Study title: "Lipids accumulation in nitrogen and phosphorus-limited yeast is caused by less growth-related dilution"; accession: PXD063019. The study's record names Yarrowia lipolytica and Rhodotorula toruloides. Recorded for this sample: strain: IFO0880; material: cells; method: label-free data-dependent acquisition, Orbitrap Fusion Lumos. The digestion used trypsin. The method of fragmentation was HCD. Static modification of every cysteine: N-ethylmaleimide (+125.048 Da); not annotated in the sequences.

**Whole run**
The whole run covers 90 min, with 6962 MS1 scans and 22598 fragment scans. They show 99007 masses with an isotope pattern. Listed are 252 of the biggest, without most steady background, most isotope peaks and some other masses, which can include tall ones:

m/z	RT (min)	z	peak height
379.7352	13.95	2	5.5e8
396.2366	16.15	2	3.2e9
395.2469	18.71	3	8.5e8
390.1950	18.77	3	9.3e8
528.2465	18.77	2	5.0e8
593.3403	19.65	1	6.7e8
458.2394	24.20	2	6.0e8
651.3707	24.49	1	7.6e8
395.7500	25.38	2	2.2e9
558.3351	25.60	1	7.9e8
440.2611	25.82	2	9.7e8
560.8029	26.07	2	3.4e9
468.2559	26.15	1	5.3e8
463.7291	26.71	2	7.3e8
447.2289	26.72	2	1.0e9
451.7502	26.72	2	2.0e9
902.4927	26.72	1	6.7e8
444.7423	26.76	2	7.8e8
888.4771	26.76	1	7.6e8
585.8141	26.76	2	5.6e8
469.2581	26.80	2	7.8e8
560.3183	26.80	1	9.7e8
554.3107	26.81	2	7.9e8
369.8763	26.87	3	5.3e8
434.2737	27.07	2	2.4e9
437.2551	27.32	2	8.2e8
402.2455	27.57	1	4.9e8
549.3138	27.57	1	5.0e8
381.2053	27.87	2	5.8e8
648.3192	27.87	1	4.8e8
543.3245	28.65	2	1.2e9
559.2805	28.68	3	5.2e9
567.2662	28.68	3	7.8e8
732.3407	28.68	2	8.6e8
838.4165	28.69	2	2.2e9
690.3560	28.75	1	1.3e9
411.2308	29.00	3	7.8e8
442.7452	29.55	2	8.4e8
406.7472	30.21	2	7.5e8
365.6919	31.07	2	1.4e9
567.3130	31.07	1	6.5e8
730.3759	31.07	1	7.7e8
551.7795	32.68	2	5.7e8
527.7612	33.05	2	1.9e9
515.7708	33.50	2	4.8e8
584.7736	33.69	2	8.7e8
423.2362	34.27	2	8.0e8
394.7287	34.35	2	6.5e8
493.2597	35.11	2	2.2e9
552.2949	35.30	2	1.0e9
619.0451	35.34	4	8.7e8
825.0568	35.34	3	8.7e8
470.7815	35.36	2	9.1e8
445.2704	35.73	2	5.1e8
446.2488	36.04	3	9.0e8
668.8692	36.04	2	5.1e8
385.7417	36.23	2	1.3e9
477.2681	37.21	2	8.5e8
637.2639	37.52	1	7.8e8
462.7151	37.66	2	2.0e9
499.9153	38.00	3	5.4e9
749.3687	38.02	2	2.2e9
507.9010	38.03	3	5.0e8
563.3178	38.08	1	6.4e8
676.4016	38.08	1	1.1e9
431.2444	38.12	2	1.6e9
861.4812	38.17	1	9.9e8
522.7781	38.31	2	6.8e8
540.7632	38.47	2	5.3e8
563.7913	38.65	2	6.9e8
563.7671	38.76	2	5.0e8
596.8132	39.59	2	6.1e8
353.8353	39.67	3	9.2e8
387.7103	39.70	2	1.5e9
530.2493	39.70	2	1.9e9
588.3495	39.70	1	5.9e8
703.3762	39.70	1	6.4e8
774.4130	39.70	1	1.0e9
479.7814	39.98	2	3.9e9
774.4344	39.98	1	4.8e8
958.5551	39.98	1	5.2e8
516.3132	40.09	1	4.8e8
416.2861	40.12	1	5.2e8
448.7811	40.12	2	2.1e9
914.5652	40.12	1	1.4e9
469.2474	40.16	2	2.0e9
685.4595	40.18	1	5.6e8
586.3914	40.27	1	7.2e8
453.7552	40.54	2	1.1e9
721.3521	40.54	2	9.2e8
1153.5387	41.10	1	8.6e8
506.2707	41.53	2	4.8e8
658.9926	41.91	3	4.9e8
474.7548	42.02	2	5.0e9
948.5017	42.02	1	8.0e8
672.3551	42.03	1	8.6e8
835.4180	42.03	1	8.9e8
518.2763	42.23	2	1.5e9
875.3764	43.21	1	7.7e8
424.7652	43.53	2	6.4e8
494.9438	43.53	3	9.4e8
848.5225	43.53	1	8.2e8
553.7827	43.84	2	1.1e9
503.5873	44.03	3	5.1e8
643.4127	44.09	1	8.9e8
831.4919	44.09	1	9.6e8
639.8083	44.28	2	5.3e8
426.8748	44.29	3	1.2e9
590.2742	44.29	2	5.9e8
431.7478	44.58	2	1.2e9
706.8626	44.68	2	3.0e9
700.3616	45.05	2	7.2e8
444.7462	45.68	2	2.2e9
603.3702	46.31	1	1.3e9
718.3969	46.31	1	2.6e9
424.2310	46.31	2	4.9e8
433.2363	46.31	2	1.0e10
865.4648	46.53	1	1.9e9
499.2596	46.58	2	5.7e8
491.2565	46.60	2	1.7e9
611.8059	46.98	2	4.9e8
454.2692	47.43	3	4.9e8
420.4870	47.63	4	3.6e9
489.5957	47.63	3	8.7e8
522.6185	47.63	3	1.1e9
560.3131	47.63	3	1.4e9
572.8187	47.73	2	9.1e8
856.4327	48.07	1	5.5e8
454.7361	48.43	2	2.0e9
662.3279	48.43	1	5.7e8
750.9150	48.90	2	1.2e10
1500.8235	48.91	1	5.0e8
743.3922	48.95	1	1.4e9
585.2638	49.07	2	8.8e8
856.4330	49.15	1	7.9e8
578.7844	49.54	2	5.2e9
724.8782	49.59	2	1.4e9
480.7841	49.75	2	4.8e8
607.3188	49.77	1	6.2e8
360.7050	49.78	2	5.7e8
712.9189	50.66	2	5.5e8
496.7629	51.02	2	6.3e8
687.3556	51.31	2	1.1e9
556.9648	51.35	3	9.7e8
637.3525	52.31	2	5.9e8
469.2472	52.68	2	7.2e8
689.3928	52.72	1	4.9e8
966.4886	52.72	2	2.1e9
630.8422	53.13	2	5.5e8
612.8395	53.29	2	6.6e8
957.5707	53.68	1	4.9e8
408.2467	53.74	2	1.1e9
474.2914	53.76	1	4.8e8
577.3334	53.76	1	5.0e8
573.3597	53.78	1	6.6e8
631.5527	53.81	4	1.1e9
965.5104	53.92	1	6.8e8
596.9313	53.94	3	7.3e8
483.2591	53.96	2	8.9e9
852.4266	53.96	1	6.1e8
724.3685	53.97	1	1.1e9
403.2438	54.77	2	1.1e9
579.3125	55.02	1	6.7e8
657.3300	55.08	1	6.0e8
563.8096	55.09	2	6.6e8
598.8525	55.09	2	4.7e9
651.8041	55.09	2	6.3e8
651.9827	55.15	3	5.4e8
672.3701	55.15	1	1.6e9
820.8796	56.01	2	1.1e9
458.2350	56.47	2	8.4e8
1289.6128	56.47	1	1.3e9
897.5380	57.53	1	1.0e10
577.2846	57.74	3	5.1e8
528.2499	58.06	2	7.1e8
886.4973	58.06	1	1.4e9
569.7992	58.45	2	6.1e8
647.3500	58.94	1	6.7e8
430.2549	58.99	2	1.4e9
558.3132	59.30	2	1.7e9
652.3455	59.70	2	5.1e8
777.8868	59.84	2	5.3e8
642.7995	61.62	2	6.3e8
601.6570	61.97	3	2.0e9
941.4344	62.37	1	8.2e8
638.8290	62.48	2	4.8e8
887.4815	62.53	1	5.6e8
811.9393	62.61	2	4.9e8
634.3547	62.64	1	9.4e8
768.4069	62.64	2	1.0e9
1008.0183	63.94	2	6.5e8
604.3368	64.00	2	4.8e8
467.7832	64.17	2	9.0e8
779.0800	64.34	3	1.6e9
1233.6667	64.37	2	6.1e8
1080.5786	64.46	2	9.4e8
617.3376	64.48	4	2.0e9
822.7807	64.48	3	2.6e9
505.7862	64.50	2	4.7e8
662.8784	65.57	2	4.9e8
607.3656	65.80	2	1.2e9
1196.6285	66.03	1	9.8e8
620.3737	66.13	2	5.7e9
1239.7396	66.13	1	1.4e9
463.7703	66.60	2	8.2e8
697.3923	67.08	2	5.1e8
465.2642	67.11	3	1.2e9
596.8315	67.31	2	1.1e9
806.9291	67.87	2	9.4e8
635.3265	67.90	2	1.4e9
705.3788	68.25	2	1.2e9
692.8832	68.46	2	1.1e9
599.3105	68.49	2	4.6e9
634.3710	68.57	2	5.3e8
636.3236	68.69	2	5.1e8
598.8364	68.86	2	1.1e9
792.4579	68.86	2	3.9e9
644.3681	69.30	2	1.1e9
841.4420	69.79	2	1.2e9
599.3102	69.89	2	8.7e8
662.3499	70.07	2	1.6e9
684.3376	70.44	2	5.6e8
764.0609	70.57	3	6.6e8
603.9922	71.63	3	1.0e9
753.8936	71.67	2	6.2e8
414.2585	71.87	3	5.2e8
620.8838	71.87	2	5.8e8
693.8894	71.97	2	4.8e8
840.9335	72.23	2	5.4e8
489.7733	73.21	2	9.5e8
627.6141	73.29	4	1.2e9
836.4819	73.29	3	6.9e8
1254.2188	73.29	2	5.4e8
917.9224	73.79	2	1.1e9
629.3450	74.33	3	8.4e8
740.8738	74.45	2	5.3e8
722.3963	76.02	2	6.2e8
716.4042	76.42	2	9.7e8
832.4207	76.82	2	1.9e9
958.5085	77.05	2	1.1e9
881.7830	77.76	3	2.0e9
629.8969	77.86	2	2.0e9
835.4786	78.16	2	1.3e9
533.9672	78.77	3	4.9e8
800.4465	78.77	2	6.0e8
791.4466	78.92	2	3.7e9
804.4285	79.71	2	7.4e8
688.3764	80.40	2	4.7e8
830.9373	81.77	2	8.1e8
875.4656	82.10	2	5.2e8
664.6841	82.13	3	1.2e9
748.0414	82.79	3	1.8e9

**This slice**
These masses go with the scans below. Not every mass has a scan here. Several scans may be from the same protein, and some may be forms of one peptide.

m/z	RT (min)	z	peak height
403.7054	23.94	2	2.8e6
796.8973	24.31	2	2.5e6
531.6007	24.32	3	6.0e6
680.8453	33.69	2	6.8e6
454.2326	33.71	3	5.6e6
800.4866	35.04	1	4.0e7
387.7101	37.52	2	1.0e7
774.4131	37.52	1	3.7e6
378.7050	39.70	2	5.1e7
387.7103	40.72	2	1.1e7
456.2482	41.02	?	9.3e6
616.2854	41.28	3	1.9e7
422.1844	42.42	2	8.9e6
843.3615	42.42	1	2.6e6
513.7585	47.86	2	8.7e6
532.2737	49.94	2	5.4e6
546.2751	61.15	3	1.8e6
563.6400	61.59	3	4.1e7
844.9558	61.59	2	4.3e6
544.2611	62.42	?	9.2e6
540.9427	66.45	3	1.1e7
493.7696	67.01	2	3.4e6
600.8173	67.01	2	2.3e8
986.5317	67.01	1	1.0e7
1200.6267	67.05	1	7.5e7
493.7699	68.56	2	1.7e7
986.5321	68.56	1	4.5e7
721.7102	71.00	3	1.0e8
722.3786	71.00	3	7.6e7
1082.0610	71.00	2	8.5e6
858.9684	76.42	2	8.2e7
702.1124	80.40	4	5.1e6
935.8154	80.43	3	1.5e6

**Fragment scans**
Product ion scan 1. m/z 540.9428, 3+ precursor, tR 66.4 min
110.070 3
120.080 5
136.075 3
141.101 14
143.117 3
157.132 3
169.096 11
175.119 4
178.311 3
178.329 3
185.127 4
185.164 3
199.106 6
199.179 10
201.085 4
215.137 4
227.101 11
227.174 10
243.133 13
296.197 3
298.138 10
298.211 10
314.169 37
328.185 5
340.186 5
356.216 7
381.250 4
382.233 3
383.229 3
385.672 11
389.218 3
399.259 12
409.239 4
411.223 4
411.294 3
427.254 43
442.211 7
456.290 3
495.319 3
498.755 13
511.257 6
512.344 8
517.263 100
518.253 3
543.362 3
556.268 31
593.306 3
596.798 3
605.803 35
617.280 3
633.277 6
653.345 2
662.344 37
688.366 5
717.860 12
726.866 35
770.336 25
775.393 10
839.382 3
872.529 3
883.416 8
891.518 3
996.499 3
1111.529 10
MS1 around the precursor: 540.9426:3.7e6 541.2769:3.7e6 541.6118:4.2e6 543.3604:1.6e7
Call: APELVDLIHSHSM[+15.9949]R
ID confidence: near certain, 99%
Protein: Ribulose-phosphate 3-epimerase (FGENESH: predicted gene_8.496, A0A0K3CK46)
Peak annotations:
mz,ion
110.070,immonium H
141.101,a2
169.096,b2
175.119,y1
199.106,PE-28 internal
199.179,LI-28 internal
215.137,EL-28 internal
227.101,PE internal
227.174,LI internal
243.133,EL internal
298.138,b3
328.185,LVD internal
340.186,PEL internal
383.229,a4
385.672,y6^2
411.223,b4
442.211,y7^2
498.755,y8^2
517.263,y13^3
556.268,y9^2
596.798,y10-18^2
605.803,y10^2
633.277,y5
653.345,y11-18^2
662.344,y11^2
717.860,y12-18^2
726.866,y12^2
770.336,y6
775.393,y13^2
883.416,y7
996.499,y8
1111.529,y9

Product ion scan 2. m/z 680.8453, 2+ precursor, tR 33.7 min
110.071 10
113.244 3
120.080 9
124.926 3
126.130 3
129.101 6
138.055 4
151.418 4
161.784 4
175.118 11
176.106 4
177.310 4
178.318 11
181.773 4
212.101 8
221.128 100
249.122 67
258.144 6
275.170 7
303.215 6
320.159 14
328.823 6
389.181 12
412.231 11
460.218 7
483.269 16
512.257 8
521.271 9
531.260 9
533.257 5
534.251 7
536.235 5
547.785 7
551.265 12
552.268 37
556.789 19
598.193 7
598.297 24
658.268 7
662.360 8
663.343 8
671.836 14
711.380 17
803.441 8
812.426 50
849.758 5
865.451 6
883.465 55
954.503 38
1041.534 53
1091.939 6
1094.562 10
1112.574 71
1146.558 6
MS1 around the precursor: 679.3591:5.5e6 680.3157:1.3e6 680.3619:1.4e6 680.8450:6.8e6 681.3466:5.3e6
Call: TFASAATLDAHQK
ID confidence: near certain, 99%
Protein: RHTO0S15e02696g1_1 (RHTO0S_15e02696g, A0A061BD09)
Peak annotations:
mz,ion
110.071,immonium H
120.080,immonium F
129.101,y1-18
221.128,a2
249.122,b2
258.144,y2-17
275.170,y2
320.159,b3
389.181,b4-18
412.231,y3
460.218,b5-18
483.269,y4
521.271,y10^2
531.260,b6-18
547.785,y11-18^2
556.789,y11^2
598.297,y5
671.836,precursor-18^2
711.380,y6
812.426,y7
865.451,y8-18
883.465,y8
954.503,y9
1041.534,y10
1094.562,y11-18
1112.574,y11

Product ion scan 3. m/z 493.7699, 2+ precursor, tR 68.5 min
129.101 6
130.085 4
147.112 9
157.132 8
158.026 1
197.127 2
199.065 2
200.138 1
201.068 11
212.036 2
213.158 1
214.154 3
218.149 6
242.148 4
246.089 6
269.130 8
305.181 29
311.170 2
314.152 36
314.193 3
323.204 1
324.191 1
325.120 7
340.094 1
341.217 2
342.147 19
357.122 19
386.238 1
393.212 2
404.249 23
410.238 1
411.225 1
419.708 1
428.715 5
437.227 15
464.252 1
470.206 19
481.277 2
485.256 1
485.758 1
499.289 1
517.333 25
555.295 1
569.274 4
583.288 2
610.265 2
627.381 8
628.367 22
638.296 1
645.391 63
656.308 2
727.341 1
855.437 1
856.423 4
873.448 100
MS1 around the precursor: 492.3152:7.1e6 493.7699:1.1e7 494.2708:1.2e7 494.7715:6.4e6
Call: ICQIVSAK
ID confidence: near certain, 99%
Protein: Large ribosomal subunit protein uL18 C-terminal eukaryotes domain-containing protein (AAT19DRAFT_13610, A0A2T0AC36)
Peak annotations:
mz,ion
129.101,y1-18
130.085,y1-17
147.112,y1
200.138,y2-18
213.158,IV internal
214.154,QI-28 internal
218.149,y2
242.148,QI internal
305.181,y3
314.152,a2
314.193,y6-18^2
341.217,QIV internal
342.147,b2
357.122,CQ internal
386.238,y4-18
404.249,y4
428.715,y7-17^2
437.227,y7^2
470.206,b3
485.256,precursor-17^2
485.758,precursor-17^2 M+1
517.333,y5
555.295,a4
569.274,CQIV internal
583.288,b4
627.381,y6-18
628.367,y6-17
645.391,y6
855.437,y7-18
856.423,y7-17
873.448,y7

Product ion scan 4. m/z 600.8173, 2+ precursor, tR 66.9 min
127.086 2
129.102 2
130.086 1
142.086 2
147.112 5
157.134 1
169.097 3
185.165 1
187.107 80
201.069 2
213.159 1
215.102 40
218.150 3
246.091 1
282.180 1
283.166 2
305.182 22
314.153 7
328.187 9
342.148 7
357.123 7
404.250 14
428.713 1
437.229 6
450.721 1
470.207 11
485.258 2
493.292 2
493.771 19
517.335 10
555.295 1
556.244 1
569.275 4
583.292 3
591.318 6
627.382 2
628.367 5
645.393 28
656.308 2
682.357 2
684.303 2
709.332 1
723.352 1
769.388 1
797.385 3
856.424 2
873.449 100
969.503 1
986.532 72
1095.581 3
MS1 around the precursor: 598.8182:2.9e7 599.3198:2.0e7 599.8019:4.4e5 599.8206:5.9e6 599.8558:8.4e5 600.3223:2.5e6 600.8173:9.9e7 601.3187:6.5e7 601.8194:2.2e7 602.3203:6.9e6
Relative to scan 3, the neutral mass is about 214.09 Da heavier. The peaks in common include scan 3's y1, y2, y3, y4, y5, y6, y7 and y7^2. Moved by the same mass: that scan's b2 to 556.244 (b4 here), b3 to 684.303 (b5 here), b4 to 797.385 (b6 here).
Call: DVICQIVSAK
ID confidence: near certain, 99%
Protein: Large ribosomal subunit protein uL18 C-terminal eukaryotes domain-containing protein (AAT19DRAFT_13610, A0A2T0AC36)
Peak annotations:
mz,ion
129.102,y1-18
130.086,y1-17
147.112,y1
185.165,VI-28 internal
187.107,a2
213.159,VI internal
215.102,b2
218.150,y2
305.182,y3
314.153,IC-28 internal
328.187,b3
342.148,IC internal
357.123,CQ internal
404.250,y4
428.713,y7-17^2
437.229,y7^2
470.207,ICQ internal
485.258,y8-17^2
493.771,y8^2
517.335,y5
556.244,b4
569.275,VICQ internal
583.292,ICQI internal
627.382,y6-18
628.367,y6-17
645.393,y6
656.308,a5
684.303,b5
769.388,a6
797.385,b6
856.424,y7-17
873.449,y7
969.503,y8-17
986.532,y8

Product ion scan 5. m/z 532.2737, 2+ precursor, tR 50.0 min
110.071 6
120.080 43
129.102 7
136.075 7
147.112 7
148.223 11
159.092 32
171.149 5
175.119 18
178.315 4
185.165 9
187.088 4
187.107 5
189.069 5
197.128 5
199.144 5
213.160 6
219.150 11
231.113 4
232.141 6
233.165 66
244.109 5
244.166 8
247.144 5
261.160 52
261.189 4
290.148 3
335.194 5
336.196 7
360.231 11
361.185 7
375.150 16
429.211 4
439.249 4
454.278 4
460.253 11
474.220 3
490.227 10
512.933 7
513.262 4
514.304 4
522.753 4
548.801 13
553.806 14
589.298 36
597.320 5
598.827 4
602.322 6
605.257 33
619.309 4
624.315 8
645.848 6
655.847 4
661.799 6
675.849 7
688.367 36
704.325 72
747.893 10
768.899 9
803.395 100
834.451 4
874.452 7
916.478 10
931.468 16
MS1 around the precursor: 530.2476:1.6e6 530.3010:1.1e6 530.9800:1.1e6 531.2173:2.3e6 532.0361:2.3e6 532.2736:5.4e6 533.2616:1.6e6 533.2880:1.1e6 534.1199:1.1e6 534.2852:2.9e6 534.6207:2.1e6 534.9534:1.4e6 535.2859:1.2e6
Call: FLVVDEADR
ID confidence: near certain, 99%
Protein: ATP-dependent RNA helicase (FGENESH: predicted gene_13.221, A0A0K3CPZ5)
Peak annotations:
mz,ion
120.080,immonium F
171.149,VV-28 internal
175.119,y1
185.165,LV-28 internal
199.144,VV internal
213.160,LV internal
233.165,a2
261.160,b2
290.148,y2
360.231,b3
361.185,y3
490.227,y4
605.257,y5
704.325,y6
803.395,y7
916.478,y8
Likely also present: MGWVEVEGR [z=2] - b2 189.069, y2 232.141, b3 375.150, y4 460.253, b4 474.220, y5 589.298, y6 688.367, y7 874.452, y8 931.468

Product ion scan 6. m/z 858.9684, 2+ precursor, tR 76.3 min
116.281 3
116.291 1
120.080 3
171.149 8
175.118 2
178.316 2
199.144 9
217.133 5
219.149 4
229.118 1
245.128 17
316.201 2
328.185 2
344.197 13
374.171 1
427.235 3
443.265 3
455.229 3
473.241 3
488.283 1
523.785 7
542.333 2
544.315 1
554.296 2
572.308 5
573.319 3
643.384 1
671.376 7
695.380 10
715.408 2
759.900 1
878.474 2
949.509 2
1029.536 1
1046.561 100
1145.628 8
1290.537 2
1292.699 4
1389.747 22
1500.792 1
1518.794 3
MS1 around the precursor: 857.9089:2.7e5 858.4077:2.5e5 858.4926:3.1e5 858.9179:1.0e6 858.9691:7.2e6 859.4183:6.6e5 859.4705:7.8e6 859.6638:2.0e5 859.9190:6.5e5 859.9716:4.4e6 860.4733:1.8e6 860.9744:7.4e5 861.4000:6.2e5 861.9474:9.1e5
Call: VVEPFVPAYQVALER
ID confidence: near certain, 99%
Protein: ATP-dependent RNA helicase (FGENESH: predicted gene_13.221, A0A0K3CPZ5)
Peak annotations:
mz,ion
120.080,immonium F
171.149,a2
175.118,y1
199.144,b2
217.133,PF-28 internal
229.118,VE internal
245.128,PF internal
328.185,b3
344.197,PFV internal
374.171,EPF internal
473.241,VEPF internal
488.283,y4
523.785,y9^2
544.315,a5
554.296,b5-18
572.308,b5
573.319,y10^2
643.384,a6
671.376,b6
695.380,y12^2
715.408,y6
759.900,y13^2
878.474,y7
949.509,y8
1029.536,y9-17
1046.561,y9
1145.628,y10
1292.699,y11
1389.747,y12
1500.792,y13-18
1518.794,y13

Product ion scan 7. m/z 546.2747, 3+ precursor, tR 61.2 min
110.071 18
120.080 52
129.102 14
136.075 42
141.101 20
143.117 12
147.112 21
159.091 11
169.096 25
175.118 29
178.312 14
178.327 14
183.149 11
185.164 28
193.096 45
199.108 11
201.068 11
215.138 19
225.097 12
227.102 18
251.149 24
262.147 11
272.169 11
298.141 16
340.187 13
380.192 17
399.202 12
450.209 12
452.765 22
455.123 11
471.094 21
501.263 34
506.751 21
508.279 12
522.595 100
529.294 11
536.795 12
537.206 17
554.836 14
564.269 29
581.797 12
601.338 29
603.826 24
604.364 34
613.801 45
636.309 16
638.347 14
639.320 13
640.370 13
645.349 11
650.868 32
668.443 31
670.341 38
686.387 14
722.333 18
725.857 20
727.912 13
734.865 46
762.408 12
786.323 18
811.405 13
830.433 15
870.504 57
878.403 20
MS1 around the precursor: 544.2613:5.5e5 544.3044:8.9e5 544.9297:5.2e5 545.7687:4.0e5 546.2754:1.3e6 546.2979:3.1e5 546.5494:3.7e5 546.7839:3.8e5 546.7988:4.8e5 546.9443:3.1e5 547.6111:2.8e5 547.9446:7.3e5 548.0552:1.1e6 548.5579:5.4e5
Call: APELVDLIH[+15.9949]SHSM[+15.9949]R
ID confidence: long shot, 35%
Other candidates: APELVDLIHSH[+15.9949]SM[+15.9949]R (long shot, 35%); APELVDLIH[+15.9949]SH[+15.9949]SMR (long shot, 5%); something else (long shot, 25%)
The peaks do not settle the modification site.
Protein: Ribulose-phosphate 3-epimerase (FGENESH: predicted gene_8.496, A0A0K3CK46), if the peptide is right
Peak annotations (top candidate):
mz,ion
110.071,immonium H
141.101,a2
169.096,b2
175.118,y1
298.141,b3
340.187,PEL internal
450.209,y7^2
506.751,y8^2
522.595,y13^3
564.269,y9^2
581.797,y10-64^2
613.801,y10^2
670.341,y11^2
722.333,y6-64
725.857,y12-18^2
734.865,y12^2
786.323,y6

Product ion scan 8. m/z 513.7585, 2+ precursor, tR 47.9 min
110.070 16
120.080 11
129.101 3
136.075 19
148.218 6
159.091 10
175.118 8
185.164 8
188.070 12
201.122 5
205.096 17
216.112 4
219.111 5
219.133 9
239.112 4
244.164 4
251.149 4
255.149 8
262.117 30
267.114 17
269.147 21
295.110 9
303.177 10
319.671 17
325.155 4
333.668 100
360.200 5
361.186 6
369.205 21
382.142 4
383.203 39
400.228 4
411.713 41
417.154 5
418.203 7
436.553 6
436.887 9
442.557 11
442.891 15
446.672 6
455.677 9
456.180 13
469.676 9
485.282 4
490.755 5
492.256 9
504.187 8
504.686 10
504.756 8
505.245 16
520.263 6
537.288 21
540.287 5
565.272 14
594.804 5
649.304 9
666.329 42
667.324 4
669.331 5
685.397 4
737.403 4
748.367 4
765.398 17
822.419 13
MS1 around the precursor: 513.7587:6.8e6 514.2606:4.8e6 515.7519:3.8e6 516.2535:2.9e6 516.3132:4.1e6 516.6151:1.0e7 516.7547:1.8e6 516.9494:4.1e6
Call: none found

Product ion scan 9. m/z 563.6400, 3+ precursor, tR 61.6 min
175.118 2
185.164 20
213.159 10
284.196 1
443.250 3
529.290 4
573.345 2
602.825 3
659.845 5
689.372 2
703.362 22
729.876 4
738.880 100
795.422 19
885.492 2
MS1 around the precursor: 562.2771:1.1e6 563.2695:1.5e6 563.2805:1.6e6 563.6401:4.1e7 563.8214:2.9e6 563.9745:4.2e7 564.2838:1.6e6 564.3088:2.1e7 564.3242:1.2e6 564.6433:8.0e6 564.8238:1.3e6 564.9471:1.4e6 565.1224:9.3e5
Call: VLASNFAQLGDEIRR
ID confidence: near certain, 99%
Protein: Ribulose-phosphate 3-epimerase (FGENESH: predicted gene_8.496, A0A0K3CK46)
Peak annotations:
mz,ion
175.118,y1
185.164,a2
213.159,b2
284.196,b3
529.290,y9^2
573.345,y4
602.825,y10^2
659.845,y11^2
703.362,y12^2
729.876,y13-18^2
738.880,y13^2
795.422,y14^2

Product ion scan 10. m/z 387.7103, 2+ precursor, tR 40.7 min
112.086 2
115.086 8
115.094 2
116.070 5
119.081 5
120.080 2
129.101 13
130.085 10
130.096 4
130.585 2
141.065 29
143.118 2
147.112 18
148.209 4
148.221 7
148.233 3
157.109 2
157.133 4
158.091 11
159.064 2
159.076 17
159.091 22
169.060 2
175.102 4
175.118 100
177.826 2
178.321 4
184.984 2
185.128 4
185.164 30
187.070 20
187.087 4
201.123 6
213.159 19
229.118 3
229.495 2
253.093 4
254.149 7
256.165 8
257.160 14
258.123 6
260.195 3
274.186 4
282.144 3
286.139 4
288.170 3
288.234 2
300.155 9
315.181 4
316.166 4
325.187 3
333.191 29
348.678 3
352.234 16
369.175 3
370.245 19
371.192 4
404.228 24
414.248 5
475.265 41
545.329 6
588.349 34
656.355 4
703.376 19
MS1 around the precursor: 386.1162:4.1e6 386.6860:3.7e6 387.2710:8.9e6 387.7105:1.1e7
Call: ADLAAWK
ID confidence: near certain, 99%
Protein: Large ribosomal subunit protein uL18 C-terminal eukaryotes domain-containing protein (AAT19DRAFT_13610, A0A2T0AC36)
Peak annotations:
mz,ion
129.101,y1-18
130.085,y1-17
147.112,y1
159.076,a2
159.091,immonium W
169.060,b2-18
187.070,b2
256.165,LAA internal
282.144,b3-18
300.155,b3
315.181,y2-18
316.166,y2-17
333.191,y2
371.192,b4
404.228,y3
475.265,y4
588.349,y5
703.376,y6

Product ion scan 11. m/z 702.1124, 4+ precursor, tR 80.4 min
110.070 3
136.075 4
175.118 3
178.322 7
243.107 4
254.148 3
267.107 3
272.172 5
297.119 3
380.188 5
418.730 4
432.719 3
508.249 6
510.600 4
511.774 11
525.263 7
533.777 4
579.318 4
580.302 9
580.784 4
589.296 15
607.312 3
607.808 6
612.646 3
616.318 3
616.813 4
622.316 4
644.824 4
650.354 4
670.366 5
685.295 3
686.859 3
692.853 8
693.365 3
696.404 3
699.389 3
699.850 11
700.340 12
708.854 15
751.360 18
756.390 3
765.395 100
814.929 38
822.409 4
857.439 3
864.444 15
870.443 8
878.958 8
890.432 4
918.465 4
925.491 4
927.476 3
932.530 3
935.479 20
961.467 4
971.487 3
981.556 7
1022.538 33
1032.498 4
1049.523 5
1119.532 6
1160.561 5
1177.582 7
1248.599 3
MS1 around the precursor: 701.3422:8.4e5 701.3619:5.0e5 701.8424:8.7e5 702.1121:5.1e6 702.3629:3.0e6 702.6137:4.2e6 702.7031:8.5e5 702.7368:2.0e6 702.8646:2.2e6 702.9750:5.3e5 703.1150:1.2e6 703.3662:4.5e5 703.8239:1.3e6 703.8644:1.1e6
Call: LEHIEELANQVIQEHPPEQWIPR
ID confidence: near certain, 99%
Protein: Proteophosphoglycan ppg4 (FGENESH: predicted gene_8.250, A0A0K3CFN4)
Peak annotations:
mz,ion
110.070,immonium H
175.118,y1
243.107,NQ internal
267.107,EH internal
272.172,y2
380.188,b3
508.249,IQEH internal
510.600,y12^3
511.774,y8^2
525.263,b9^2
580.302,y9^2
580.784,b10-17^2
589.296,b10^2
607.312,y20^4
622.316,b5
644.824,y10^2
686.859,b12-17^2
699.389,y5
699.850,y11-18^2
700.340,y11-17^2
708.854,y11^2
751.360,b6
756.390,y12-18^2
765.395,y12^2
814.929,y13^2
864.444,b7
870.443,y14-17^2
878.958,y14^2
925.491,y7
927.476,y15-17^2
935.479,b8
971.487,y16^2
1022.538,y8
1032.498,b9-17
1049.523,b9
1160.561,b10-17
1177.582,b10

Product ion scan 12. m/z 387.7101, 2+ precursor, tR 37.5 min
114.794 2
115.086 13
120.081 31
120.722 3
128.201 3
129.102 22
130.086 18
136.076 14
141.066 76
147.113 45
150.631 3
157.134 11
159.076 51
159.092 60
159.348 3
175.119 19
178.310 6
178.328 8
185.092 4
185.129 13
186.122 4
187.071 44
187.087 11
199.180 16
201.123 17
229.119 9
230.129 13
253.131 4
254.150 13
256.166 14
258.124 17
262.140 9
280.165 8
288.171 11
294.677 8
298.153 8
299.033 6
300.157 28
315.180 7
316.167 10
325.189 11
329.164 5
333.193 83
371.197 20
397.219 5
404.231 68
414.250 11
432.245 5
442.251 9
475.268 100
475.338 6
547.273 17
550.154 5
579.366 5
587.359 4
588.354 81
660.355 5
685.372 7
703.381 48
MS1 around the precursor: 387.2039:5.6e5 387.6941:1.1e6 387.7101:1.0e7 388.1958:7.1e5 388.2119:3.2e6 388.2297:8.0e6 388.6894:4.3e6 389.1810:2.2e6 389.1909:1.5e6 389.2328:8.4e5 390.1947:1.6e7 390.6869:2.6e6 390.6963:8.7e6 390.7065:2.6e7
The same precursor as scan 10, but 3 min earlier. Shared peaks include scan 10's b3, b4, y1, y2, y3, y4, y5 and y6.
Call: ADLAAWK
ID confidence: near certain, 99%
Protein: Large ribosomal subunit protein uL18 C-terminal eukaryotes domain-containing protein (AAT19DRAFT_13610, A0A2T0AC36)
Peak annotations:
mz,ion
129.102,y1-18
130.086,y1-17
147.113,y1
157.134,LA-28 internal
159.076,a2
159.092,immonium W
185.129,LA internal
187.071,b2
201.123,DL-28 internal
229.119,DL internal
230.129,AW-28 internal
256.166,LAA internal
258.124,AW internal
294.677,y5^2
300.157,b3
315.180,y2-18
316.167,y2-17
329.164,AAW internal
333.193,y2
371.197,b4
404.231,y3
475.268,y4
588.354,y5
685.372,y6-18
703.381,y6

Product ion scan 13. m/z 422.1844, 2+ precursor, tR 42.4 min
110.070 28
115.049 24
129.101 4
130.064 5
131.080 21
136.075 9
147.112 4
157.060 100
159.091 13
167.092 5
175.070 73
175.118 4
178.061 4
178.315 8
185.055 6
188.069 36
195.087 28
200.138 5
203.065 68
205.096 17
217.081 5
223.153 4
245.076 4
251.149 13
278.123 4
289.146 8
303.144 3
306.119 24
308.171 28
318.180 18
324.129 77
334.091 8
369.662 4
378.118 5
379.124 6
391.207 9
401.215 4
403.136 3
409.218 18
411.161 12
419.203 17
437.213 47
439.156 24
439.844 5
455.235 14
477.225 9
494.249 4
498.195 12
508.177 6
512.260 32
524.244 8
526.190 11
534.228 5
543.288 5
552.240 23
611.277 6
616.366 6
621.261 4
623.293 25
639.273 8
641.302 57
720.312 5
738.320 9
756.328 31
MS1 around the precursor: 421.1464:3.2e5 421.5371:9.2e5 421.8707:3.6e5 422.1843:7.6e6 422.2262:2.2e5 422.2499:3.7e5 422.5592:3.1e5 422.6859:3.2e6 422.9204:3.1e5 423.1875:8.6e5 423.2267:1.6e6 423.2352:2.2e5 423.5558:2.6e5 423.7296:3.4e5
Call: SDEGHLW
ID confidence: near certain, 99%
Protein: RHTO0S11e06282g1_1 (RHTO0S_11e06282g, A0A061B7M6)
Peak annotations:
mz,ion
110.070,immonium H
159.091,immonium W
175.070,a2
185.055,b2-18
203.065,b2
205.096,y1
306.119,EGH-18 internal
308.171,GHL internal
318.180,y2
324.129,EGH internal
369.662,y6-18^2
437.213,EGHL internal
439.156,DEGH internal
455.235,y3
494.249,y4-18
498.195,a5
508.177,b5-18
512.260,y4
526.190,b5
611.277,a6
621.261,b6-18
623.293,y5-18
639.273,b6
641.302,y5
738.320,y6-18
756.328,y6

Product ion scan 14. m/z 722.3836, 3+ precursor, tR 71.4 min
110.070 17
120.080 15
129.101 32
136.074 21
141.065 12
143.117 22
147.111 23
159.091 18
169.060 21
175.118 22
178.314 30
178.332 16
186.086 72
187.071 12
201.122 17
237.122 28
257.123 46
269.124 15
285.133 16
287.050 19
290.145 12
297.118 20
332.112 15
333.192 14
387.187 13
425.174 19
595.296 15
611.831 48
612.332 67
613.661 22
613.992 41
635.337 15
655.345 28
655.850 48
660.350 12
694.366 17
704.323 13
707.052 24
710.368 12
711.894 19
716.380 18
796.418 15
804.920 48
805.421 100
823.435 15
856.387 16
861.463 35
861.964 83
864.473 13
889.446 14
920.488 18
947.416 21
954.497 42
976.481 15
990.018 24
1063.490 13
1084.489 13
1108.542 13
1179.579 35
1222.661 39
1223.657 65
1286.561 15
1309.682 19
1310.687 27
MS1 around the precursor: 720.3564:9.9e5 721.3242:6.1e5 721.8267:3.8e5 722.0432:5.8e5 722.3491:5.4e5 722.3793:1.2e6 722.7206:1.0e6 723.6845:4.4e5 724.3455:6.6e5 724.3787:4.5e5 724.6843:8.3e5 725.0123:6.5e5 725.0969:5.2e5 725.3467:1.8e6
Call: ANAGQLGELSPQELHATLWK with an M+2 precursor
ID confidence: likely, 70%
Other candidates: ANAGQ[+0.9840]LGELSPQELHATLWK with an M+1 precursor (long shot, 20%)
Deamidation and a 13C precursor both add about 1 Da.
Protein: BY PROTMAP: gi|472585001|gb|EMS22576.1| Heterokaryon incompatibility Het-C family protein [Rhodosporidium toruloides NP11] gi|647400862|emb|CDR46688.1| RHTO0S13e00210g1_1 [Rhodosporidium toruloides] (FGENESH: predicted gene_3.270, A0A0K3CAQ1)
Peak annotations (top candidate):
mz,ion
110.070,immonium H
129.101,y1-18
147.111,y1
159.091,immonium W
169.060,b2-17
186.086,b2
257.123,b3
297.118,b4-17
333.192,y2
387.187,GELS internal
425.174,b5-17
611.831,y10^2
612.332,y10^2 M+1
655.345,y11^2
655.850,y11^2 M+1
711.894,y12^2
796.418,y14-17^2
804.920,y14^2
805.421,y14^2 M+1
861.463,y15^2
861.964,y15^2 M+1
1222.661,y10
1223.657,y10 M+1
1309.682,y11
1310.687,y11 M+1

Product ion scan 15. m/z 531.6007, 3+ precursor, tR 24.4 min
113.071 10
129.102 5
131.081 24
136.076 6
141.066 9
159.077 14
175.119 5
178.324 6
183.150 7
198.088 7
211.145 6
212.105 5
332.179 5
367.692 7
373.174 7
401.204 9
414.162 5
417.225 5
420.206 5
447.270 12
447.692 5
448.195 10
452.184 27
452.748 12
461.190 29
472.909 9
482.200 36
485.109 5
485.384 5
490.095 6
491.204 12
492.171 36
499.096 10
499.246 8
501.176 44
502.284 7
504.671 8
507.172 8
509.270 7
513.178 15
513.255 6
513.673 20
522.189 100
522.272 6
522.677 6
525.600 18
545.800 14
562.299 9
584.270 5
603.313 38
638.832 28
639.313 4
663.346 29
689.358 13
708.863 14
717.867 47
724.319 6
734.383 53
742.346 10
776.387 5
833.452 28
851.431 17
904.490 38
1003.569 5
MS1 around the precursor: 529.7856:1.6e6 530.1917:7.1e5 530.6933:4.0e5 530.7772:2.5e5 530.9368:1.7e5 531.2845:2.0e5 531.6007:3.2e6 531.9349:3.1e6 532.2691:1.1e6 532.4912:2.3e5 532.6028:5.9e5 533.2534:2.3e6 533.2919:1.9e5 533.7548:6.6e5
Call: GTGTADSVAVATDSGRK
ID confidence: near certain, 99%
Protein: Uncharacterized protein (FGENESH: predicted gene_5.345, A0A0K3CB10)
Peak annotations:
mz,ion
129.102,y1-18
131.081,a2
141.066,b2-18
159.077,b2
198.088,b3-18
332.179,y6^2
367.692,y7^2
373.174,ADSV internal
447.270,y4
452.748,y9^2
502.284,y10^2
525.600,precursor-18^3
545.800,y11^2
562.299,y5
603.313,y12^2
638.832,y13^2
663.346,y6
689.358,y14^2
708.863,y15-18^2
717.867,y15^2
734.383,y7
742.346,b9-18
833.452,y8
904.490,y9
1003.569,y10

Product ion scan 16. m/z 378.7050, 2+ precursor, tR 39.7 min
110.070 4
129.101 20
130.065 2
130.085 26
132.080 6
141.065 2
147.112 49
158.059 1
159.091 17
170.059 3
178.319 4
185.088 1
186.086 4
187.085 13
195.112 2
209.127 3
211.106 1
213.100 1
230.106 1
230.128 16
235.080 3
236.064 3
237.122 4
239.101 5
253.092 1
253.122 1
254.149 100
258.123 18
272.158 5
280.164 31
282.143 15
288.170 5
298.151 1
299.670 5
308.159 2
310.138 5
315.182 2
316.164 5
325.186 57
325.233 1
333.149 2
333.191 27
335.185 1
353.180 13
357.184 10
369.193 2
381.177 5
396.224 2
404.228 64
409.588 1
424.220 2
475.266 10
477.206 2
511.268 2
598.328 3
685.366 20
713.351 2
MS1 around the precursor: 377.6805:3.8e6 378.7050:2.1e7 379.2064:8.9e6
Relative to scan 12, the neutral mass is about 18.01 Da lighter. Recurring here: that scan's y1, y2, y3 and y4. Shifted by that mass: scan 12's b3 to 282.143, b4 to 353.180, y6 to 685.366.
Call: AD[-18.0106]LAAWK
ID confidence: very likely, 90%
Protein: Large ribosomal subunit protein uL18 C-terminal eukaryotes domain-containing protein (AAT19DRAFT_13610, A0A2T0AC36)
Peak annotations:
mz,ion
129.101,y1-18
130.085,y1-17
141.065,a2
147.112,y1
159.091,immonium W
211.106,D[-18.0106]L internal
230.128,AW-28 internal
254.149,a3
258.123,AW internal
282.143,b3
315.182,y2-18
316.164,y2-17
325.186,a4
333.191,y2
353.180,b4
396.224,a5
404.228,y3
424.220,b5
475.266,y4
685.366,y6

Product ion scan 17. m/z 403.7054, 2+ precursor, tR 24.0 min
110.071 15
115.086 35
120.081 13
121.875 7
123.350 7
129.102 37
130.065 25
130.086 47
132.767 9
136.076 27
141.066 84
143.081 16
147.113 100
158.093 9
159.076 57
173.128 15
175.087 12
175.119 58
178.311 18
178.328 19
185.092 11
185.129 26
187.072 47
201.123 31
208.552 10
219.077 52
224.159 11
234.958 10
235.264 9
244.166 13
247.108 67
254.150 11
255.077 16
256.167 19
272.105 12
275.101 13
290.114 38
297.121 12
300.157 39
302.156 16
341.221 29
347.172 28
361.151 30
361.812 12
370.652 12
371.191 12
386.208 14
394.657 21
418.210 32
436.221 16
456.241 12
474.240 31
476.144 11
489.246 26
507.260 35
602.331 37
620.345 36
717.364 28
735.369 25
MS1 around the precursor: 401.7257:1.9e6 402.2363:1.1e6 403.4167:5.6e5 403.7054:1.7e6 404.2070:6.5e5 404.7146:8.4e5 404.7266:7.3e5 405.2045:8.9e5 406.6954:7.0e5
Against scan 10, this peptide measures about 31.99 Da heavier. Shared peaks include scan 10's b2, b3, b4 and y1. Moved by the same mass: that scan's y3 to 436.221, y4 to 507.260, y5 to 620.345, y6 to 735.369.
Call: ADLAAW[+31.9898]K
ID confidence: very likely, 90%
Protein: Large ribosomal subunit protein uL18 C-terminal eukaryotes domain-containing protein (AAT19DRAFT_13610, A0A2T0AC36)
Peak annotations:
mz,ion
129.102,y1-18
130.086,y1-17
147.113,y1
159.076,a2
187.072,b2
256.167,LAA internal
300.157,b3
302.156,y5-17^2
347.172,y2-18
361.151,AAW[+31.9898] internal
371.191,b4
418.210,y3-18
436.221,y3
474.240,LAAW[+31.9898] internal
489.246,y4-18
507.260,y4
620.345,y5
717.364,y6-18
735.369,y6

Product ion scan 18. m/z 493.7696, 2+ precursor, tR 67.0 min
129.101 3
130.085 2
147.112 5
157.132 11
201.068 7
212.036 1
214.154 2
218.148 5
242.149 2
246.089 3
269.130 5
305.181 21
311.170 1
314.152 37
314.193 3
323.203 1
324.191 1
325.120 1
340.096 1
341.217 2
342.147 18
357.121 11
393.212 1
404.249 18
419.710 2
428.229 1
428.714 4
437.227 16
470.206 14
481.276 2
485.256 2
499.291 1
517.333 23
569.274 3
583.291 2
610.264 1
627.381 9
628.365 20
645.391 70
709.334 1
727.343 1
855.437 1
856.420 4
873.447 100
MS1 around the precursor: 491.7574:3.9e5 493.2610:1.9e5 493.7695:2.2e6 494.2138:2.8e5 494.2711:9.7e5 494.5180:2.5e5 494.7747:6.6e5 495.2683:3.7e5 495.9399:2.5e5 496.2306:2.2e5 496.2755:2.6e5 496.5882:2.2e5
Same precursor as scan 3, but 2 min earlier. The peaks in common include that scan's y1, y2, y3, y4, y5, y6, y7 and y7^2.
Call: ICQIVSAK
ID confidence: near certain, 99%
Protein: Large ribosomal subunit protein uL18 C-terminal eukaryotes domain-containing protein (AAT19DRAFT_13610, A0A2T0AC36)
Peak annotations:
mz,ion
129.101,y1-18
130.085,y1-17
147.112,y1
214.154,QI-28 internal
218.148,y2
242.149,QI internal
305.181,y3
314.152,a2
314.193,y6-18^2
341.217,QIV internal
342.147,b2
357.121,CQ internal
404.249,y4
428.714,y7-17^2
437.227,y7^2
470.206,b3
485.256,precursor-17^2
517.333,y5
569.274,CQIV internal
583.291,b4
627.381,y6-18
628.365,y6-17
645.391,y6
855.437,y7-18
856.420,y7-17
873.447,y7

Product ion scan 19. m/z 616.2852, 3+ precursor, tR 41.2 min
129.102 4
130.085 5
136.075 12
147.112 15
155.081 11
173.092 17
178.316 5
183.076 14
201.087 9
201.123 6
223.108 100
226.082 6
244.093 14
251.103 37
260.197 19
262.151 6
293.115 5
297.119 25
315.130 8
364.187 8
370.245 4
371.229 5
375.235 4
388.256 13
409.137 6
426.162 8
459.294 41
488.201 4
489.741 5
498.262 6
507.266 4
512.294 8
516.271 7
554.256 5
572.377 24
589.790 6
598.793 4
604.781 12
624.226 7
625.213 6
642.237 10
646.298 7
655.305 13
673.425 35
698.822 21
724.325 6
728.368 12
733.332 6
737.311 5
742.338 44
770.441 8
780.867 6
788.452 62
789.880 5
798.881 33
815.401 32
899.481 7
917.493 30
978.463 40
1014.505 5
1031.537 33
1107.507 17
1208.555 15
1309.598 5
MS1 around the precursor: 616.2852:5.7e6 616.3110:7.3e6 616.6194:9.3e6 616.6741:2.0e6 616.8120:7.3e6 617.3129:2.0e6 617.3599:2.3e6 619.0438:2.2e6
Call: SYLSSTTEYSSEHLSR
ID confidence: near certain, 99%
Protein: FGENESH: predicted gene_9.247 protein (FGENESH: predicted gene_9.247, A0A0K3CKQ9)
Peak annotations:
mz,ion
136.075,immonium Y
201.123,LS internal
223.108,a2
251.103,b2
262.151,y2
293.115,EY internal
364.187,b3
375.235,y3
489.741,y8^2
512.294,y4
554.256,y9^2
604.781,y10^2
646.298,y11-18^2
655.305,y11^2
698.822,y12^2
728.368,y6
733.332,y13-18^2
742.338,y13^2
789.880,y14-18^2
798.881,y14^2
815.401,y7
978.463,y8
1107.507,y9
1208.555,y10
1309.598,y11
Likely also present: EANEDTLAQLK [z=2] - y1 147.112, b2 201.087, y2 260.197, b3 315.130, y3 388.256, y4 459.294, y5 572.377, y6 673.425, y7 788.452, y8 917.493, y9 1031.537

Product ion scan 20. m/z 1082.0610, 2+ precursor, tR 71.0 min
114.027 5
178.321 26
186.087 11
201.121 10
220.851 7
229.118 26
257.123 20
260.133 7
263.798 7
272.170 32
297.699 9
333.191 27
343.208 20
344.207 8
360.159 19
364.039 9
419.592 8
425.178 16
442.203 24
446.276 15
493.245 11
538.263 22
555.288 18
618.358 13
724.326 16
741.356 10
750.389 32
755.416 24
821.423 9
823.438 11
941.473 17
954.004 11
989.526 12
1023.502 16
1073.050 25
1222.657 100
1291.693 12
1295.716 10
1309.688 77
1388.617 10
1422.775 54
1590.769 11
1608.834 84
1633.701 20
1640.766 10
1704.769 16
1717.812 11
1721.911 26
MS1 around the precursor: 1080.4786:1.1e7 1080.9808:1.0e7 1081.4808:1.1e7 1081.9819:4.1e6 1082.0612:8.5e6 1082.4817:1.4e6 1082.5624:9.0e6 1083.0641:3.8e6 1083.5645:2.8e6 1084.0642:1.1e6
Call: ANAGQLGELSPQELHATLWK
ID confidence: near certain, 99%
Protein: BY PROTMAP: gi|472585001|gb|EMS22576.1| Heterokaryon incompatibility Het-C family protein [Rhodosporidium toruloides NP11] gi|647400862|emb|CDR46688.1| RHTO0S13e00210g1_1 [Rhodosporidium toruloides] (FGENESH: predicted gene_3.270, A0A0K3CAQ1)
Peak annotations:
mz,ion
186.087,b2
257.123,b3
333.191,y2
425.178,b5-17
442.203,b5
446.276,y3
538.263,b6-17
555.288,b6
618.358,y5
724.326,b8-17
741.356,b8
755.416,y6
941.473,b10
954.004,y17^2
989.526,y18^2
1073.050,precursor-18^2
1222.657,y10
1309.688,y11
1422.775,y12
1608.834,y14
1721.911,y15

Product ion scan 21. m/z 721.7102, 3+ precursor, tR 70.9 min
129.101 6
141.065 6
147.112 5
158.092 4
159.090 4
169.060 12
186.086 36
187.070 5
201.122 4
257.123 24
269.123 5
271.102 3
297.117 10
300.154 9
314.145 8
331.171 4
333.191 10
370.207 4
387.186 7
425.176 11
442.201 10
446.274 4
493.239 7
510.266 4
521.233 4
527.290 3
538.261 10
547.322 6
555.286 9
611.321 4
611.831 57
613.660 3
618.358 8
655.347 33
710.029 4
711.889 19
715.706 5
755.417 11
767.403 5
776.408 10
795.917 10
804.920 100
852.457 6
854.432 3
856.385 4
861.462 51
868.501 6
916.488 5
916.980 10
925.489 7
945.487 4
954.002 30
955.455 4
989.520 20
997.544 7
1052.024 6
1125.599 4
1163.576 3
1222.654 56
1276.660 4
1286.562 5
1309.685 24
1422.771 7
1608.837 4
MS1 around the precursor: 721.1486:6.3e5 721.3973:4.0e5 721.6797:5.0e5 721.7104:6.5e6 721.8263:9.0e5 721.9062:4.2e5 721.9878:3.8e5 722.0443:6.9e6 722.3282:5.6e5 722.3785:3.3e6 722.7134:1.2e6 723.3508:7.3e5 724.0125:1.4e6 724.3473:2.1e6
The same neutral mass as scan 20, at another charge and at about the same time. Recurring here: scan 20's y5, y6, y10, y11, y12, y14, y17^2 and y18^2.
Call: ANAGQLGELSPQELHATLWK
ID confidence: near certain, 99%
Protein: BY PROTMAP: gi|472585001|gb|EMS22576.1| Heterokaryon incompatibility Het-C family protein [Rhodosporidium toruloides NP11] gi|647400862|emb|CDR46688.1| RHTO0S13e00210g1_1 [Rhodosporidium toruloides] (FGENESH: predicted gene_3.270, A0A0K3CAQ1)
Peak annotations:
mz,ion
129.101,y1-18
147.112,y1
158.092,a2
159.090,immonium W
169.060,b2-17
186.086,b2
187.070,GE internal
201.122,LS internal
257.123,b3
297.117,b4-17
300.154,LGE internal
314.145,b4
333.191,y2
370.207,AGQL internal
387.186,GELS internal
425.176,b5-17
442.201,b5
446.274,y3
527.290,a6
538.261,b6-17
547.322,y4
555.286,b6
611.831,y10^2
618.358,y5
655.347,y11^2
711.889,y12^2
715.706,precursor-18^3
755.417,y6
767.403,y13-18^2
776.408,y13^2
795.917,y14-18^2
804.920,y14^2
852.457,y15-18^2
854.432,b9
861.462,y15^2
868.501,y7
916.488,y16-18^2
916.980,y16-17^2
925.489,y16^2
945.487,y17-17^2
954.002,y17^2
989.520,y18^2
997.544,y8
1125.599,y9
1222.654,y10
1309.685,y11
1422.771,y12
1608.837,y14

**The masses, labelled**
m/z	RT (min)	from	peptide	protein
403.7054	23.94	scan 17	ADLAAW[+31.9898]K	Large ribosomal subunit protein uL18 C-terminal eukaryotes domain-containing protein (A0A2T0AC36)
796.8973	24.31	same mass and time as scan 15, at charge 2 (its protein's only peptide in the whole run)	GTGTADSVAVATDSGRK	Uncharacterized protein (A0A0K3CB10) (rests on one peptide)
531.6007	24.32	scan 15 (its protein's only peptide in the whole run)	GTGTADSVAVATDSGRK	Uncharacterized protein (A0A0K3CB10) (rests on one peptide)
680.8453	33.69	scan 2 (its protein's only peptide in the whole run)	TFASAATLDAHQK	RHTO0S15e02696g1_1 (A0A061BD09) (rests on one peptide)
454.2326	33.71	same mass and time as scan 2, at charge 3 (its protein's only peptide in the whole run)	TFASAATLDAHQK	RHTO0S15e02696g1_1 (A0A061BD09) (rests on one peptide)
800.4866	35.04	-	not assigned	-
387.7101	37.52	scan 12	ADLAAWK	Large ribosomal subunit protein uL18 C-terminal eukaryotes domain-containing protein (A0A2T0AC36)
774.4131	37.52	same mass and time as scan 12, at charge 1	ADLAAWK	Large ribosomal subunit protein uL18 C-terminal eukaryotes domain-containing protein (A0A2T0AC36)
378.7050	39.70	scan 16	AD[-18.0106]LAAWK	Large ribosomal subunit protein uL18 C-terminal eukaryotes domain-containing protein (A0A2T0AC36)
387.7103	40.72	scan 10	ADLAAWK	Large ribosomal subunit protein uL18 C-terminal eukaryotes domain-containing protein (A0A2T0AC36)
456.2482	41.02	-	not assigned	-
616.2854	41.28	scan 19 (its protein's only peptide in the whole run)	SYLSSTTEYSSEHLSR	FGENESH: predicted gene_9.247 protein (A0A0K3CKQ9) (rests on one peptide)
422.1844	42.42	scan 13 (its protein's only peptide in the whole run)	SDEGHLW	RHTO0S11e06282g1_1 (A0A061B7M6) (rests on one peptide)
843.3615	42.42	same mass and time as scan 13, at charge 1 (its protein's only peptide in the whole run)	SDEGHLW	RHTO0S11e06282g1_1 (A0A061B7M6) (rests on one peptide)
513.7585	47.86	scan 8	not assigned	-
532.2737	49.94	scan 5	FLVVDEADR	ATP-dependent RNA helicase (A0A0K3CPZ5)
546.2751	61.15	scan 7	APELVDLIH[+15.9949]SHSM[+15.9949]R (only a guess)	Ribulose-phosphate 3-epimerase (A0A0K3CK46), if the peptide is right
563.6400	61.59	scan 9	VLASNFAQLGDEIRR	Ribulose-phosphate 3-epimerase (A0A0K3CK46)
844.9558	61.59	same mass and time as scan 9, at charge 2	VLASNFAQLGDEIRR	Ribulose-phosphate 3-epimerase (A0A0K3CK46)
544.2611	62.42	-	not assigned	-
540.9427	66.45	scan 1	APELVDLIHSHSM[+15.9949]R	Ribulose-phosphate 3-epimerase (A0A0K3CK46)
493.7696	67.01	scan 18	ICQIVSAK	Large ribosomal subunit protein uL18 C-terminal eukaryotes domain-containing protein (A0A2T0AC36)
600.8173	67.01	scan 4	DVICQIVSAK	Large ribosomal subunit protein uL18 C-terminal eukaryotes domain-containing protein (A0A2T0AC36)
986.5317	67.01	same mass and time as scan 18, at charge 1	ICQIVSAK	Large ribosomal subunit protein uL18 C-terminal eukaryotes domain-containing protein (A0A2T0AC36)
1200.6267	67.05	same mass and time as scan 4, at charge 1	DVICQIVSAK	Large ribosomal subunit protein uL18 C-terminal eukaryotes domain-containing protein (A0A2T0AC36)
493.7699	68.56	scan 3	ICQIVSAK	Large ribosomal subunit protein uL18 C-terminal eukaryotes domain-containing protein (A0A2T0AC36)
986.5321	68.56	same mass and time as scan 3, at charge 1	ICQIVSAK	Large ribosomal subunit protein uL18 C-terminal eukaryotes domain-containing protein (A0A2T0AC36)
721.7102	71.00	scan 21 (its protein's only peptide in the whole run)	ANAGQLGELSPQELHATLWK	BY PROTMAP: gi|472585001|gb|EMS22576.1| Heterokaryon incompatibility Het-C family protein [Rhodosporidium toruloides NP11] gi|647400862|emb|CDR46688.1| RHTO0S13e00210g1_1 [Rhodosporidium toruloides] (A0A0K3CAQ1) (rests on one peptide)
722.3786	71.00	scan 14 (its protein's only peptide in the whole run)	ANAGQLGELSPQELHATLWK with an M+2 precursor (uncertain)	BY PROTMAP: gi|472585001|gb|EMS22576.1| Heterokaryon incompatibility Het-C family protein [Rhodosporidium toruloides NP11] gi|647400862|emb|CDR46688.1| RHTO0S13e00210g1_1 [Rhodosporidium toruloides] (A0A0K3CAQ1) (rests on one peptide)
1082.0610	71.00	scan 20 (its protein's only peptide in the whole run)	ANAGQLGELSPQELHATLWK	BY PROTMAP: gi|472585001|gb|EMS22576.1| Heterokaryon incompatibility Het-C family protein [Rhodosporidium toruloides NP11] gi|647400862|emb|CDR46688.1| RHTO0S13e00210g1_1 [Rhodosporidium toruloides] (A0A0K3CAQ1) (rests on one peptide)
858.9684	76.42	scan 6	VVEPFVPAYQVALER	ATP-dependent RNA helicase (A0A0K3CPZ5)
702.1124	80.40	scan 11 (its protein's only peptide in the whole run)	LEHIEELANQVIQEHPPEQWIPR	Proteophosphoglycan ppg4 (A0A0K3CFN4) (rests on one peptide)
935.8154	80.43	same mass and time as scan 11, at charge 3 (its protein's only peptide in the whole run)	LEHIEELANQVIQEHPPEQWIPR	Proteophosphoglycan ppg4 (A0A0K3CFN4) (rests on one peptide)

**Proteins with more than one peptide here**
- Scans 1 and 9: 2 peptides of Ribulose-phosphate 3-epimerase (FGENESH: predicted gene_8.496, A0A0K3CK46). These scans cover residues 14-28 and 106-119 of its 239 residues. Scan 7 may belong here too.
- Scans 3, 4, 10, 12, 16, 17 and 18: 3 peptides of Large ribosomal subunit protein uL18 C-terminal eukaryotes domain-containing protein (AAT19DRAFT_13610, A0A2T0AC36). These scans cover residues 79-88 and 279-285 of its 317 residues.
- Scans 5 and 6: 2 peptides of ATP-dependent RNA helicase (FGENESH: predicted gene_13.221, A0A0K3CPZ5). These scans cover residues 676-684 and 991-1005 of its 1021 residues.